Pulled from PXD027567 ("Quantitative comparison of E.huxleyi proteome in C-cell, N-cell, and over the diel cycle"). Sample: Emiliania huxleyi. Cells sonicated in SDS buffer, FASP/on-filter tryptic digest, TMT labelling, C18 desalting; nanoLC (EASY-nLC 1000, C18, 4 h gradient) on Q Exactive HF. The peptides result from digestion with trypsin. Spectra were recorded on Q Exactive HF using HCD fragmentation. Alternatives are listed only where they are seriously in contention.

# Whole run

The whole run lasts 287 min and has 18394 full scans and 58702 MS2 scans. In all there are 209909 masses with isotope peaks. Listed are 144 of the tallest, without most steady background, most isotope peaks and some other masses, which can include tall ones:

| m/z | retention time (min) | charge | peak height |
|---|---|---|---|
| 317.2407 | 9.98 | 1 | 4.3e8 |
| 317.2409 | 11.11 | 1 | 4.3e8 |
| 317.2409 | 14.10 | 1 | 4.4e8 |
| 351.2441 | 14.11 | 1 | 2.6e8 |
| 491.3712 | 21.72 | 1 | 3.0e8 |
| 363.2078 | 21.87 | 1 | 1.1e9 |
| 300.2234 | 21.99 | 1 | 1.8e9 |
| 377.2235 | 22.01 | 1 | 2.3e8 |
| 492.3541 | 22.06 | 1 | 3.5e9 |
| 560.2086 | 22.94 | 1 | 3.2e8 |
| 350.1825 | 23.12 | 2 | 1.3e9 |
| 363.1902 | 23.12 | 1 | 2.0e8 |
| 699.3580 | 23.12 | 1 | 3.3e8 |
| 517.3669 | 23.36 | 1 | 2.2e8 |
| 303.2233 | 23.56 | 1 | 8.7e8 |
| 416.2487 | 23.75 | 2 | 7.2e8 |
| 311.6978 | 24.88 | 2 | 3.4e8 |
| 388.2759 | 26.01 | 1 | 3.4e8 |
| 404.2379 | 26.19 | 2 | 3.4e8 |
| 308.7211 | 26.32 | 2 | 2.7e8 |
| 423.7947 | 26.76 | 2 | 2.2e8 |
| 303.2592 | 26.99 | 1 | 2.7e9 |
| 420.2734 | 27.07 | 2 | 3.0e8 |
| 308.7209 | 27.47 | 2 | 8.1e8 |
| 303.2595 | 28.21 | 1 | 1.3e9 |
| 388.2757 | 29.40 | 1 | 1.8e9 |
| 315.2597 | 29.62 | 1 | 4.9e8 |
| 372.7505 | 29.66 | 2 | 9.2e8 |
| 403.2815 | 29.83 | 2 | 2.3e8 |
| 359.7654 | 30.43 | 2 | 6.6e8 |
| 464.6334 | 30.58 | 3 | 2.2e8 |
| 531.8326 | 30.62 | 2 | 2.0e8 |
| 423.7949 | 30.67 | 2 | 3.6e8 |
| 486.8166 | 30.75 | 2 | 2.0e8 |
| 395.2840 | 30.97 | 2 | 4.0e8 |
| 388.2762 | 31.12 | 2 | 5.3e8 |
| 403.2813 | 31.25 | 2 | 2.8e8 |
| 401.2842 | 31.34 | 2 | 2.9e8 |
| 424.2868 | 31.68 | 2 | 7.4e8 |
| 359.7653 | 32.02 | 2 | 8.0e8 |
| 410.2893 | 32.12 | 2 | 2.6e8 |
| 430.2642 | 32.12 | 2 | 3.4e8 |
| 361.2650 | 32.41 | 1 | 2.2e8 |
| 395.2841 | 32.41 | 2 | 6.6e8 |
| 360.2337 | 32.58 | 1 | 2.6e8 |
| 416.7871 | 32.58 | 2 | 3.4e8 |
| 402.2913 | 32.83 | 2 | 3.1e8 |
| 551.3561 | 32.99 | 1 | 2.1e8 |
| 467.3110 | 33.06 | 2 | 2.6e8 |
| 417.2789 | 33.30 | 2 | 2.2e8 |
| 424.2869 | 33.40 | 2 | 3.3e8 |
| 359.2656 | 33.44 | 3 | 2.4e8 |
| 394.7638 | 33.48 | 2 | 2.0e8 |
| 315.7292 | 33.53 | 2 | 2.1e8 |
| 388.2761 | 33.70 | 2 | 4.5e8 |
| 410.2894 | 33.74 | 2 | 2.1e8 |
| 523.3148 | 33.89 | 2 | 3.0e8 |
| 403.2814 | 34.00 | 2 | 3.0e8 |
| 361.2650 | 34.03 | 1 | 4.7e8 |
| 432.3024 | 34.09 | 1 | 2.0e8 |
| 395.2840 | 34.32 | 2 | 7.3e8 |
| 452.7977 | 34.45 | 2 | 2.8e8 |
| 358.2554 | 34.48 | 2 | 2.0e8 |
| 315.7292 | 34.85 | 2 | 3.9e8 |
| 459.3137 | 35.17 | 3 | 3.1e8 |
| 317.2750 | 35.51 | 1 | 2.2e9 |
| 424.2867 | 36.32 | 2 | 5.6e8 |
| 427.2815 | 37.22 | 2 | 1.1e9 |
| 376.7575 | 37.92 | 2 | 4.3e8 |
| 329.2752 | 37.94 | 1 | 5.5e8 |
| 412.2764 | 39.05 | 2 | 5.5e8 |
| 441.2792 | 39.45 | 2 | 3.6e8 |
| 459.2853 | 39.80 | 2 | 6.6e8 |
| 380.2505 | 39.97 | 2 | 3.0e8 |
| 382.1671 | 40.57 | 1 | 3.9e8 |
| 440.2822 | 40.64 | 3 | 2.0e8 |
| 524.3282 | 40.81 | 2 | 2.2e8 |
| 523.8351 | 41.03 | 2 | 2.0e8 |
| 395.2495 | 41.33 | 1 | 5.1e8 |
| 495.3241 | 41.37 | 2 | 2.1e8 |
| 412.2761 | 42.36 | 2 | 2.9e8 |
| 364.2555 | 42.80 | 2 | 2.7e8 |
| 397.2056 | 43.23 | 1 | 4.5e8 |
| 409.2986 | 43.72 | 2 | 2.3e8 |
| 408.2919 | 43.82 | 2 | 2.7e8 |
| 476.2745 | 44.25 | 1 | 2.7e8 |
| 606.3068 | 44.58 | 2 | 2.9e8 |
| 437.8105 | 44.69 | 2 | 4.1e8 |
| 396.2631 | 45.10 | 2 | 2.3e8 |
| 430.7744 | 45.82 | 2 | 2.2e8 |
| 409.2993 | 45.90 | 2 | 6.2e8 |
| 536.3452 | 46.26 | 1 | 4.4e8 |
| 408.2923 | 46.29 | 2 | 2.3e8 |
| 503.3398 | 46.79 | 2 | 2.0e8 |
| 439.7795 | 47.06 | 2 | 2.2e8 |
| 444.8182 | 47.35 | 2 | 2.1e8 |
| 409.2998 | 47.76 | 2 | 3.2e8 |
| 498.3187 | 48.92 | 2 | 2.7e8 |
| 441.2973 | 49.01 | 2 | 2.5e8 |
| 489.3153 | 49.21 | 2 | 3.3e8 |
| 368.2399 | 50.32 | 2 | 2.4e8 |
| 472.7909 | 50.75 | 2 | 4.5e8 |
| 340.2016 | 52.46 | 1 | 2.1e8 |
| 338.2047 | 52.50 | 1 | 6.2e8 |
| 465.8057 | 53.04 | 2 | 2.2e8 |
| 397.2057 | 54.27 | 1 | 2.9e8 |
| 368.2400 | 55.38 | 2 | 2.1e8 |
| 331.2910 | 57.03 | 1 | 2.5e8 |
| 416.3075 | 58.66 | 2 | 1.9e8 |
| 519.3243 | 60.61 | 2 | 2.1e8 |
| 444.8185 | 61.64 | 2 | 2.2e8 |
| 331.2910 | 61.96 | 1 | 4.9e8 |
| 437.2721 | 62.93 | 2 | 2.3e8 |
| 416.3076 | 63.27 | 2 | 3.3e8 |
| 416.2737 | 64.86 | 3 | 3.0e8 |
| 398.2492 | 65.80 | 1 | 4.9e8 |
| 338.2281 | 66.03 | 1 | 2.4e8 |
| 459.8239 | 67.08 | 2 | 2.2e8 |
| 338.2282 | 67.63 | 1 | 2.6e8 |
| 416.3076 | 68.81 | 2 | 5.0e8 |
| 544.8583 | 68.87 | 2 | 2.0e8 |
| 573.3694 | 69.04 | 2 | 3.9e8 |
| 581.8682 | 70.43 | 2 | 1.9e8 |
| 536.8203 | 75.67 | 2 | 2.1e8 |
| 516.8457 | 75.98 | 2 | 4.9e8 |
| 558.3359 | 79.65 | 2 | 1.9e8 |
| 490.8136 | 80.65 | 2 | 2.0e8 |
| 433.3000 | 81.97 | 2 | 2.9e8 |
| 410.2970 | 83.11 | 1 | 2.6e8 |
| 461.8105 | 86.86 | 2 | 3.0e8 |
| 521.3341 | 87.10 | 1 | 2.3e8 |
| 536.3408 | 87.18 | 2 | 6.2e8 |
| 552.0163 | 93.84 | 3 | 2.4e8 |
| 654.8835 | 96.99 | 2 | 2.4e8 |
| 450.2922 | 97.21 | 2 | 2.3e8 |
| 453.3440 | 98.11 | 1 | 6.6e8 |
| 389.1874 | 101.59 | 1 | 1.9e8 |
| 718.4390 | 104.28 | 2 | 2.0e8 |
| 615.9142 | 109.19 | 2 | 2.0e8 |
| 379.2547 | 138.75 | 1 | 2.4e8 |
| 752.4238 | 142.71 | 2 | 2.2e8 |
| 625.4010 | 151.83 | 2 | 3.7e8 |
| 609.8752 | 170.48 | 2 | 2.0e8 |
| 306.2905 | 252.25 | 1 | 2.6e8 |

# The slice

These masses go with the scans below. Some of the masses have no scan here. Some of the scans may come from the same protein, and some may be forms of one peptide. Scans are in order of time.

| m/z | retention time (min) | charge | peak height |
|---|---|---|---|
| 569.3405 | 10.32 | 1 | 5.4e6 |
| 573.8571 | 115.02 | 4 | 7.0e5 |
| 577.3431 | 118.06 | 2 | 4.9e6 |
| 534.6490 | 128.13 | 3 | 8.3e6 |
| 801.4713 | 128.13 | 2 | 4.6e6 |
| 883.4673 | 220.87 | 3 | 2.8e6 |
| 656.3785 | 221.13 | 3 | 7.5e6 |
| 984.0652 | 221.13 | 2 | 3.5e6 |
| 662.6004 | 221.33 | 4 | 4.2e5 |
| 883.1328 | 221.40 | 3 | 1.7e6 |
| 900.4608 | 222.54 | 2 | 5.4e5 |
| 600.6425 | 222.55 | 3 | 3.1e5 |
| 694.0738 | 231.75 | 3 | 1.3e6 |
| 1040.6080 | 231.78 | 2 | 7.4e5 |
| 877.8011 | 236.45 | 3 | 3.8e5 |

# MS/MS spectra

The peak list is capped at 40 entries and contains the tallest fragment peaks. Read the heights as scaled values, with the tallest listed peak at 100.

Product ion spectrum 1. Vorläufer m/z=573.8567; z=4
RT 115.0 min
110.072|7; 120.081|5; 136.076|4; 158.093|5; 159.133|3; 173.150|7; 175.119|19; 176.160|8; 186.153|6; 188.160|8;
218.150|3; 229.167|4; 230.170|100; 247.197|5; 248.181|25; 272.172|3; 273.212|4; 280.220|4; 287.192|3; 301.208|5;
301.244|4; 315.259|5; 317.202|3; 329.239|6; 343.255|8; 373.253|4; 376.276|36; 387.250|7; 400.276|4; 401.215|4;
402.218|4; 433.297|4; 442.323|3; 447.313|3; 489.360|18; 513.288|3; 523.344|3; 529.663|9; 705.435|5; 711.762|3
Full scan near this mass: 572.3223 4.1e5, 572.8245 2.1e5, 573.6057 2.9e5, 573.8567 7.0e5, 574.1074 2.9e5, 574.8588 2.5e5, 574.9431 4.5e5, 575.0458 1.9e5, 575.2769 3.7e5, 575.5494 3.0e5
Marked peaks: [(376.28, "y1 +K(+229.16)"), (489.36, "y2 +L"), (705.44, "y4 +TD"), (387.25, "b3 2+ +(+229.16)-K(+229.16)GE"), (529.66, "b8 3+"), (402.22, "y5-NH3 2+"), (230.17, "whole tag")]
Call: (+229.16)-K(+229.16)GELEK(+229.16)VDTDLK(+229.16) at M+1 (low, 60%)

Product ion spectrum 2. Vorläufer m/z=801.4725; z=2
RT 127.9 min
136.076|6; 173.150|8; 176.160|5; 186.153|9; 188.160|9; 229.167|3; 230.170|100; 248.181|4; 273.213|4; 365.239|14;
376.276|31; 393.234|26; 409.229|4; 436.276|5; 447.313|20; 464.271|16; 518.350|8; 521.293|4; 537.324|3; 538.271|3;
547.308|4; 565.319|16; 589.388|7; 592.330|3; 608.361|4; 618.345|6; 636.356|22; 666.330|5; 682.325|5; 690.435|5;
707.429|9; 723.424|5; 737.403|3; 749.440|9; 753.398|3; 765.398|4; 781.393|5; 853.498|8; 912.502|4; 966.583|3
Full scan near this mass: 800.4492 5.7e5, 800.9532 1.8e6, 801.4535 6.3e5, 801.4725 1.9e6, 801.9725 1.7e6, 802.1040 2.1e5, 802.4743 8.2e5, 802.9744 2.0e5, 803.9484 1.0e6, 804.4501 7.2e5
Marked peaks: [(376.28, "y1 +K(+229.16)"), (447.31, "y2 +A"), (518.35, "y3 +A"), (589.39, "y4 +A"), (690.44, "y5 +T"), (853.50, "y6 +Y"), (966.58, "y7 +I"), (393.23, "b1 +(+229.16)-Y"), (464.27, "b2 +A"), (565.32, "b3 +T"), (636.36, "b4 +A"), (749.44, "b5 +I"), (912.50, "b6 +Y"), (547.31, "b3-H2O"), (618.35, "b4-H2O"), (365.24, "a1"), (436.28, "a2"), (537.32, "a3"), (608.36, "a4"), (136.08, "immonium Y"), (230.17, "whole tag")]
Call: (+229.16)-YATAIYTAAAK(+229.16) (very high, 99%)

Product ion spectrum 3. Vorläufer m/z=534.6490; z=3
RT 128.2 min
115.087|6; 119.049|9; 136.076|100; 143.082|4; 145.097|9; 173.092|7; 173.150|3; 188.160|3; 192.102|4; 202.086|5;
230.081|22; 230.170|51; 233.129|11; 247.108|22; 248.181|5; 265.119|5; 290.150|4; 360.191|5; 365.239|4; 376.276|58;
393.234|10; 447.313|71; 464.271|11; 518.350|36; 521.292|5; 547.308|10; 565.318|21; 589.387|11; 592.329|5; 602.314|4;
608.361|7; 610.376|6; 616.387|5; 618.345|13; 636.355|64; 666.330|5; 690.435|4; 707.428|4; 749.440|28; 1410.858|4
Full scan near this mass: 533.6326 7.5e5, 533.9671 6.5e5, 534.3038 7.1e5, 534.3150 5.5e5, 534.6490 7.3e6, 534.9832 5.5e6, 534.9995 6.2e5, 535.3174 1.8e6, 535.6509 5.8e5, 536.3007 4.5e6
Same neutral mass as scan 2, in a different charge state and at about the same time. Recurring here: that scan's b3, b4, b5, y1, y2, y3, y4 and y5.
Marked peaks: [(376.28, "y1 +K(+229.16)"), (447.31, "y2 +A"), (518.35, "y3 +A"), (589.39, "y4 +A"), (690.44, "y5 +T"), (393.23, "b1 +(+229.16)-Y"), (464.27, "b2 +A"), (565.32, "b3 +T"), (636.36, "b4 +A"), (749.44, "b5 +I"), (547.31, "b3-H2O"), (618.35, "b4-H2O"), (365.24, "a1"), (608.36, "a4"), (115.09, "internal-AA-CO"), (143.08, "internal-AA"), (145.10, "internal-AT-CO"), (173.09, "internal-AT"), (247.11, "internal-YT-H2O"), (265.12, "internal-YT"), (136.08, "immonium Y"), (230.17, "whole tag")]
Call: (+229.16)-YATAIYTAAAK(+229.16) (very high, 99%)

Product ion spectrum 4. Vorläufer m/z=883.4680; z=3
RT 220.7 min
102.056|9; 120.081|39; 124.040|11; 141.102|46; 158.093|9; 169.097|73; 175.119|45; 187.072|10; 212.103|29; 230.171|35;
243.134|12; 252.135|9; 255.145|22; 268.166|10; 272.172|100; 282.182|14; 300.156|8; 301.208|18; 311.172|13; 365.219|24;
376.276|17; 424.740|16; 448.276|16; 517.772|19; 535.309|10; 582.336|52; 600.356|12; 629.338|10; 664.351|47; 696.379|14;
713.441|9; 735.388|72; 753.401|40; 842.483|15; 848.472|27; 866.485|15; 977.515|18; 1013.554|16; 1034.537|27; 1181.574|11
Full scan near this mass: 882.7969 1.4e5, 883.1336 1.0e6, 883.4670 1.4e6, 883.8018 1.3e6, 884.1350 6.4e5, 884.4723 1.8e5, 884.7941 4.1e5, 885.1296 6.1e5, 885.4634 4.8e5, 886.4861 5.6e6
Marked peaks: [(175.12, "y1 +R"), (272.17, "y2 +P"), (582.34, "y5 +PNV"), (696.38, "y6 +N"), (753.40, "y7 +G"), (866.49, "y8 +I"), (1013.55, "y9 +F"), (301.21, "b1 +(+229.16)-A"), (448.28, "b2 +F"), (535.31, "b3 +S"), (664.35, "b4 +E"), (735.39, "b5 +A"), (848.47, "b6 +L"), (977.52, "b7 +E"), (1034.54, "b8 +G"), (1181.57, "b9 +M(+15.99)"), (158.09, "y1-NH3"), (255.15, "y2-NH3"), (141.10, "internal-PA-CO"), (169.10, "internal-PA"), (187.07, "internal-EG"), (212.10, "internal-NP"), (243.13, "internal-LE"), (282.18, "internal-PAL"), (300.16, "internal-LEG"), (311.17, "internal-PNV"), (102.06, "immonium E"), (120.08, "immonium F"), (230.17, "whole tag")]
Call: (+229.16)-AFSEALEGM(+15.99)PALTAFIGNPNVPR at M+1 (very high, 99%)

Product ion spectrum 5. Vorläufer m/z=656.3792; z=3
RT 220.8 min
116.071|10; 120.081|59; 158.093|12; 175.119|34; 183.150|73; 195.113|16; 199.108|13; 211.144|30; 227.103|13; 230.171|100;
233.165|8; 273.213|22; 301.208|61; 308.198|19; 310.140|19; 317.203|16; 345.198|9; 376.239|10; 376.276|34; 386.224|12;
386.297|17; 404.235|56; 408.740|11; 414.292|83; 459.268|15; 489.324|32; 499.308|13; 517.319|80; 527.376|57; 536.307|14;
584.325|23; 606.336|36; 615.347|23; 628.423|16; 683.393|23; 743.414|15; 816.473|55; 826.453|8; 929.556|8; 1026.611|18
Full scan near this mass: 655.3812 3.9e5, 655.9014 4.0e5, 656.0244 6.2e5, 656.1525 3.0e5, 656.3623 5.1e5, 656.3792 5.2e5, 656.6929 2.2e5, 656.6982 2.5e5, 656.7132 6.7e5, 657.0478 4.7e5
Marked peaks: [(175.12, "y1 +R"), (459.27, "y5"), (606.34, "y6 +F"), (816.47, "y8 +PL"), (408.74, "y8 2+"), (929.56, "y9 +L"), (1026.61, "y10 +P"), (317.20, "b1 +(+229.16)-S"), (404.24, "b2 +S"), (517.32, "b3 +L"), (743.41, "b5 +PE"), (158.09, "y1-NH3"), (386.22, "b2-H2O"), (499.31, "b3-H2O"), (826.45, "b6-H2O"), (376.24, "a2"), (489.32, "a3"), (183.15, "internal-LP-CO"), (195.11, "internal-PP"), (199.11, "internal-TP"), (211.14, "internal-LP"), (227.10, "internal-PE"), (308.20, "internal-PPL"), (120.08, "immonium F"), (230.17, "whole tag")]
Call: (+229.16)-SSLPETPPLPLFGIGGR (very high, 99%)

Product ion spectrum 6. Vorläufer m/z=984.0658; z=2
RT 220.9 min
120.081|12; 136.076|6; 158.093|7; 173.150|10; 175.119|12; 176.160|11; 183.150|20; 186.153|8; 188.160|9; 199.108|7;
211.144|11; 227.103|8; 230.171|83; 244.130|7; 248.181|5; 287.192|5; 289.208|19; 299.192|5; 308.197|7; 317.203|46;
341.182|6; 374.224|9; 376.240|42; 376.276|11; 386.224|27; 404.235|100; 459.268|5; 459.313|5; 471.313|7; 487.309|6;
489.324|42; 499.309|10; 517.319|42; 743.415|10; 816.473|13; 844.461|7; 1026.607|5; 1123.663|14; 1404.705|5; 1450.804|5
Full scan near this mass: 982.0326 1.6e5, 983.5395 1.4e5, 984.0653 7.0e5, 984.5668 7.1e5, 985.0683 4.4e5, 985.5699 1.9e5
Same neutral mass as scan 5, in a different charge state and at about the same time. The peaks in common include that scan's b1, b2, b3, b5, y1, y5, y8 and y10.
Marked peaks: [(175.12, "y1 +R"), (459.27, "y5"), (816.47, "y8 +PLF"), (1026.61, "y10 +PL"), (1123.66, "y11 +P"), (1450.80, "y14 +PET"), (317.20, "b1 +(+229.16)-S"), (404.24, "b2 +S"), (517.32, "b3 +L"), (743.42, "b5 +PE"), (844.46, "b6 +T"), (158.09, "y1-NH3"), (386.22, "b2-H2O"), (499.31, "b3-H2O"), (289.21, "a1"), (376.24, "a2"), (489.32, "a3"), (183.15, "internal-LP-CO"), (199.11, "internal-TP"), (211.14, "internal-LP"), (227.10, "internal-PE"), (308.20, "internal-PPL"), (120.08, "immonium F"), (230.17, "whole tag")]
Call: (+229.16)-SSLPETPPLPLFGIGGR (very high, 99%)

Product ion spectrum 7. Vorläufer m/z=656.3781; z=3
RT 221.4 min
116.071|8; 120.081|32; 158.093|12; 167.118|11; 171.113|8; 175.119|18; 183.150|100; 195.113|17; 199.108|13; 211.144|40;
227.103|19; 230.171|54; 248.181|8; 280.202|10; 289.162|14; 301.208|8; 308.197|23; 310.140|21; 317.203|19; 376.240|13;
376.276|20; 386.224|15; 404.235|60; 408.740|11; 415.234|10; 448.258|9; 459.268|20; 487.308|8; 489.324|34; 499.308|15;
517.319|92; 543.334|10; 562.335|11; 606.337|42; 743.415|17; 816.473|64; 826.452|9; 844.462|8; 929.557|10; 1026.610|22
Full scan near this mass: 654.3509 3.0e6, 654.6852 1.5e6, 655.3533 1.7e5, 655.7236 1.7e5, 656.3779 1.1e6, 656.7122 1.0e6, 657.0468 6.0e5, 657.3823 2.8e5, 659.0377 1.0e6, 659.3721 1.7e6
The same precursor as scan 5. The peaks in common include that scan's b5, y1, y5, y6, y8, y8 2+, y9 and y10.
Marked peaks: [(175.12, "y1 +R"), (289.16, "y3 +GG"), (459.27, "y5 +GI"), (606.34, "y6 +F"), (816.47, "y8 +PL"), (408.74, "y8 2+"), (929.56, "y9 +L"), (1026.61, "y10 +P"), (562.34, "y11 2+ +P"), (317.20, "b1 +(+229.16)-S"), (404.24, "b2 +S"), (517.32, "b3 +L"), (743.42, "b5 +PE"), (844.46, "b6 +T"), (158.09, "y1-NH3"), (386.22, "b2-H2O"), (499.31, "b3-H2O"), (826.45, "b6-H2O"), (376.24, "a2"), (489.32, "a3"), (167.12, "internal-PP-CO"), (171.11, "internal-GI"), (183.15, "internal-LP-CO"), (195.11, "internal-PP"), (199.11, "internal-TP"), (211.14, "internal-LP"), (227.10, "internal-PE"), (308.20, "internal-PPL"), (415.23, "internal-PLFG"), (120.08, "immonium F"), (230.17, "whole tag")]
Call: (+229.16)-SSLPETPPLPLFGIGGR (very high, 99%)

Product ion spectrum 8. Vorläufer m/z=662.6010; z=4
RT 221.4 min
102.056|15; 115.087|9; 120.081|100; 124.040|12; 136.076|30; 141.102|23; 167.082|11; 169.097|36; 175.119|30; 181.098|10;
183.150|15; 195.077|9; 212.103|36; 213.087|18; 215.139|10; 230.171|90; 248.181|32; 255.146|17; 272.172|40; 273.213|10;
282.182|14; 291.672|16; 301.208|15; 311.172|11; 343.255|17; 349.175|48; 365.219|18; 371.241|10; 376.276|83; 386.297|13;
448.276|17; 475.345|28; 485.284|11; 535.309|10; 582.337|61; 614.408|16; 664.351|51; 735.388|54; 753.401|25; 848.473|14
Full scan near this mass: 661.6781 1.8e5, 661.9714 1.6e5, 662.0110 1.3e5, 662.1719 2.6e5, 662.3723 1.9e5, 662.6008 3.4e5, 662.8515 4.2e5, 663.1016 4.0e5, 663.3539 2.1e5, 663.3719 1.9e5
Marked peaks: [(175.12, "y1 +R"), (272.17, "y2 +P"), (371.24, "y3 +V"), (485.28, "y4 +N"), (582.34, "y5 +P"), (291.67, "y5 2+"), (753.40, "y7 +GN"), (301.21, "b1 +(+229.16)-A"), (448.28, "b2 +F"), (535.31, "b3 +S"), (664.35, "b4 +E"), (735.39, "b5 +A"), (848.47, "b6 +L"), (255.15, "y2-NH3"), (273.21, "a1"), (141.10, "internal-PA-CO"), (169.10, "internal-PA"), (212.10, "internal-NP"), (215.14, "internal-LT"), (282.18, "internal-PAL"), (311.17, "internal-PNV"), (102.06, "immonium E"), (120.08, "immonium F"), (230.17, "whole tag")]
Call: (+229.16)-AFSEALEGM(+15.99)PALTAFIGNPNVPR (very high, 99%)

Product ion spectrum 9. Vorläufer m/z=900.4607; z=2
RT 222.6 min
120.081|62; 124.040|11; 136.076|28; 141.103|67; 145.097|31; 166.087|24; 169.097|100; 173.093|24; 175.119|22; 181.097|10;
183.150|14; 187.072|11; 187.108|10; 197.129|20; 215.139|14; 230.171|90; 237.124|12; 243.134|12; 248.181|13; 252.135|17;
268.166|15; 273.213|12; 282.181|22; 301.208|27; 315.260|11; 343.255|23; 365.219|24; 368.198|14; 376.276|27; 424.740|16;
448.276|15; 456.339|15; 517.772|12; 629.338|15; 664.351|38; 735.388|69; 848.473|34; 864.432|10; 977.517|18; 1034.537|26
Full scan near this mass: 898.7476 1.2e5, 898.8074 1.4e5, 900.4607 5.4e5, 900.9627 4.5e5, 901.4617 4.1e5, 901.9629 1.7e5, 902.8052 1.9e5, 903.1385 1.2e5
Relative to scan 8, the neutral mass is about 847.47 Da lighter. Recurring here: scan 8's b1, b2, b4, b5 and b6.
Marked peaks: [(166.09, "y1 +F"), (237.12, "y2 +A"), (301.21, "b1 +(+229.16)-A"), (448.28, "b2 +F"), (664.35, "b4 +SE"), (735.39, "b5 +A"), (848.47, "b6 +L"), (977.52, "b7 +E"), (1034.54, "b8 +G"), (273.21, "a1"), (282.18, "internal-PAL"), (120.08, "immonium F"), (230.17, "whole tag")]
Call: (+229.16)-AFSEALEGM(+15.99)PALTAF (high, 95%)

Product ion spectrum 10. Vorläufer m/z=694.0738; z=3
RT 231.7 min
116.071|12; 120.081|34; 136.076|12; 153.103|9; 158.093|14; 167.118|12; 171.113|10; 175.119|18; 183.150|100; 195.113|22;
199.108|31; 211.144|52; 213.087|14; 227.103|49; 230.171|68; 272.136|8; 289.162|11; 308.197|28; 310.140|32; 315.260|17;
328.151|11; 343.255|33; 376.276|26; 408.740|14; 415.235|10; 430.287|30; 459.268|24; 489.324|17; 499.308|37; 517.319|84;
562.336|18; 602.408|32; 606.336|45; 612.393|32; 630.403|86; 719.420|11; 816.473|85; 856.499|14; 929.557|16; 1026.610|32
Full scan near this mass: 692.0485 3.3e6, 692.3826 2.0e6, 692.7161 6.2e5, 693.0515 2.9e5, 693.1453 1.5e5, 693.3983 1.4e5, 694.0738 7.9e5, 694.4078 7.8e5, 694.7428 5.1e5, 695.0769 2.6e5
Against scan 6, the neutral mass is about 113.08 Da heavier. The peaks in common include scan 6's y1, y5, y8 and y10. Moved by the same mass: that scan's b1 to 430.29 (b2 here), b2 to 517.32 (b3 here), b3 to 630.40 (b4 here), b5 to 856.50 (b6 here).
Marked peaks: [(175.12, "y1 +R"), (289.16, "y3 +GG"), (459.27, "y5 +GI"), (606.34, "y6 +F"), (719.42, "y7 +L"), (816.47, "y8 +P"), (408.74, "y8 2+"), (929.56, "y9 +L"), (1026.61, "y10 +P"), (562.34, "y11 2+ +P"), (343.26, "b1 +(+229.16)-L"), (430.29, "b2 +S"), (517.32, "b3 +S"), (630.40, "b4 +L"), (856.50, "b6 +PE"), (158.09, "y1-NH3"), (272.14, "y3-NH3"), (499.31, "b3-H2O"), (612.39, "b4-H2O"), (315.26, "a1"), (489.32, "a3"), (602.41, "a4"), (167.12, "internal-PP-CO"), (171.11, "internal-GI"), (183.15, "internal-LP-CO"), (195.11, "internal-PP"), (199.11, "internal-TP"), (211.14, "internal-LP"), (227.10, "internal-PE"), (308.20, "internal-PPL"), (310.14, "internal-PET-H2O"), (328.15, "internal-PET"), (415.24, "internal-PLFG"), (120.08, "immonium F"), (230.17, "whole tag")]
Call: (+229.16)-LSSLPETPPLPLFGIGGR (very high, 99%)

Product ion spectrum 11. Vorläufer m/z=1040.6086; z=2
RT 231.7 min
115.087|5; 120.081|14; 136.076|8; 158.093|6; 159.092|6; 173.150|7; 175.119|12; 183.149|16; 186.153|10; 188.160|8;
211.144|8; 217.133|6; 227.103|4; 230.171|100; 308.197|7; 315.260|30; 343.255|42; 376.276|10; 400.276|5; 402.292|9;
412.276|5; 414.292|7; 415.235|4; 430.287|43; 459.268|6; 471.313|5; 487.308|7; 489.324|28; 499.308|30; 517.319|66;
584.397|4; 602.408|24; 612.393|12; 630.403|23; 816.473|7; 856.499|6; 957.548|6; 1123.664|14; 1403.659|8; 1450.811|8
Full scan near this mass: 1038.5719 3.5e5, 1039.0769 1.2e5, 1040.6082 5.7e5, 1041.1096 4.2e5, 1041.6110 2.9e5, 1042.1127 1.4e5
Same neutral mass as scan 10, at another charge and at about the same time. Recurring here: scan 10's b1, b2, b3, b4, b6, y1, y5 and y8.
Marked peaks: [(175.12, "y1 +R"), (459.27, "y5"), (816.47, "y8 +PLF"), (1123.66, "y11 +PPL"), (1450.81, "y14 +PET"), (343.26, "b1 +(+229.16)-L"), (430.29, "b2 +S"), (517.32, "b3 +S"), (630.40, "b4 +L"), (856.50, "b6 +PE"), (957.55, "b7 +T"), (158.09, "y1-NH3"), (412.28, "b2-H2O"), (499.31, "b3-H2O"), (612.39, "b4-H2O"), (315.26, "a1"), (402.29, "a2"), (489.32, "a3"), (602.41, "a4"), (183.15, "internal-LP-CO"), (211.14, "internal-LP"), (227.10, "internal-PE"), (308.20, "internal-PPL"), (415.24, "internal-PLFG"), (120.08, "immonium F"), (230.17, "whole tag")]
Call: (+229.16)-LSSLPETPPLPLFGIGGR (very high, 99%)

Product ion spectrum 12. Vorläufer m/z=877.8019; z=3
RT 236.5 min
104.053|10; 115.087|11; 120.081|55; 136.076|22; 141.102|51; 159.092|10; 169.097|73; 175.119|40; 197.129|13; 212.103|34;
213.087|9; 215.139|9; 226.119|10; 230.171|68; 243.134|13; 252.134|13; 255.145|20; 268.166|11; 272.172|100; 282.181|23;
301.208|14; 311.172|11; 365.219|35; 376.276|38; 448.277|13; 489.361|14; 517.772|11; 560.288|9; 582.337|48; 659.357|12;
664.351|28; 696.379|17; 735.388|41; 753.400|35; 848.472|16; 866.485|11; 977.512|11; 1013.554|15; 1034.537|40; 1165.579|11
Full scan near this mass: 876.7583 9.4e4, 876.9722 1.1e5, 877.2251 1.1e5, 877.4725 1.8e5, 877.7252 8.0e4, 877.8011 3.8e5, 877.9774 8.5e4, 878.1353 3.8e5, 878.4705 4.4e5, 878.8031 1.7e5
Compared with scan 8, this peptide measures about 15.99 Da lighter. Recurring here: that scan's b2, b4, b5, b6, y1, y2, y5 and y7.
Marked peaks: [(175.12, "y1 +R"), (272.17, "y2 +P"), (582.34, "y5 +PNV"), (696.38, "y6 +N"), (753.40, "y7 +G"), (866.49, "y8 +I"), (1013.55, "y9 +F"), (301.21, "b1 +(+229.16)-A"), (448.28, "b2 +F"), (664.35, "b4 +SE"), (735.39, "b5 +A"), (848.47, "b6 +L"), (977.51, "b7 +E"), (1034.54, "b8 +G"), (1165.58, "b9 +M"), (255.15, "y2-NH3"), (141.10, "internal-PA-CO"), (169.10, "internal-PA"), (197.13, "internal-VP"), (212.10, "internal-NP"), (215.14, "internal-LT"), (243.13, "internal-LE"), (282.18, "internal-PAL"), (311.17, "internal-PNV"), (104.05, "immonium M"), (120.08, "immonium F"), (230.17, "whole tag")]
Call: (+229.16)-AFSEALEGMPALTAFIGNPNVPR (very high, 99%)

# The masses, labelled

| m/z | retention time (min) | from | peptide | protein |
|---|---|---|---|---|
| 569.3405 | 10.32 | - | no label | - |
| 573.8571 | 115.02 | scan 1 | (+229.16)-K(+229.16)GELEK(+229.16)VDTDLK(+229.16) at M+1 (uncertain) | ATP synthase O subunit mitochondrial (R1D9U1), if the peptide is right |
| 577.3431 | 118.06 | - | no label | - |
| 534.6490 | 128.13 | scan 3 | (+229.16)-YATAIYTAAAK(+229.16) | ATP synthase O subunit mitochondrial (R1D9U1) |
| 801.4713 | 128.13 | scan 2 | (+229.16)-YATAIYTAAAK(+229.16) | ATP synthase O subunit mitochondrial (R1D9U1) |
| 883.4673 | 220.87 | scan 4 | (+229.16)-AFSEALEGM(+15.99)PALTAFIGNPNVPR at M+1 | ATP synthase O subunit mitochondrial (R1D9U1) |
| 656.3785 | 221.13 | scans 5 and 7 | (+229.16)-SSLPETPPLPLFGIGGR | ATP synthase O subunit mitochondrial (R1D9U1) |
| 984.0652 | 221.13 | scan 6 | (+229.16)-SSLPETPPLPLFGIGGR | ATP synthase O subunit mitochondrial (R1D9U1) |
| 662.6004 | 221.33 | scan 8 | (+229.16)-AFSEALEGM(+15.99)PALTAFIGNPNVPR | ATP synthase O subunit mitochondrial (R1D9U1) |
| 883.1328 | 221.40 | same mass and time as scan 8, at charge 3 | (+229.16)-AFSEALEGM(+15.99)PALTAFIGNPNVPR | ATP synthase O subunit mitochondrial (R1D9U1) |
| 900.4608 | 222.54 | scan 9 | (+229.16)-AFSEALEGM(+15.99)PALTAF | ATP synthase O subunit mitochondrial (R1D9U1) |
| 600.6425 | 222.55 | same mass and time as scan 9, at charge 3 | (+229.16)-AFSEALEGM(+15.99)PALTAF | ATP synthase O subunit mitochondrial (R1D9U1) |
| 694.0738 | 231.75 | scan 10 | (+229.16)-LSSLPETPPLPLFGIGGR | ATP synthase O subunit mitochondrial (R1D9U1) |
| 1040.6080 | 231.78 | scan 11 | (+229.16)-LSSLPETPPLPLFGIGGR | ATP synthase O subunit mitochondrial (R1D9U1) |
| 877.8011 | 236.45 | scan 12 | (+229.16)-AFSEALEGMPALTAFIGNPNVPR | ATP synthase O subunit mitochondrial (R1D9U1) |

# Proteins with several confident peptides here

- Scans 2, 3, 4, 5, 6, 7, 8, 9, 10, 11 and 12: 5 peptides of ATP synthase O subunit mitochondrial (EMIHUDRAFT_456269, R1D9U1). These scans cover residues 17-45 and 58-80 of its 191 residues. Scan 1 may belong here too.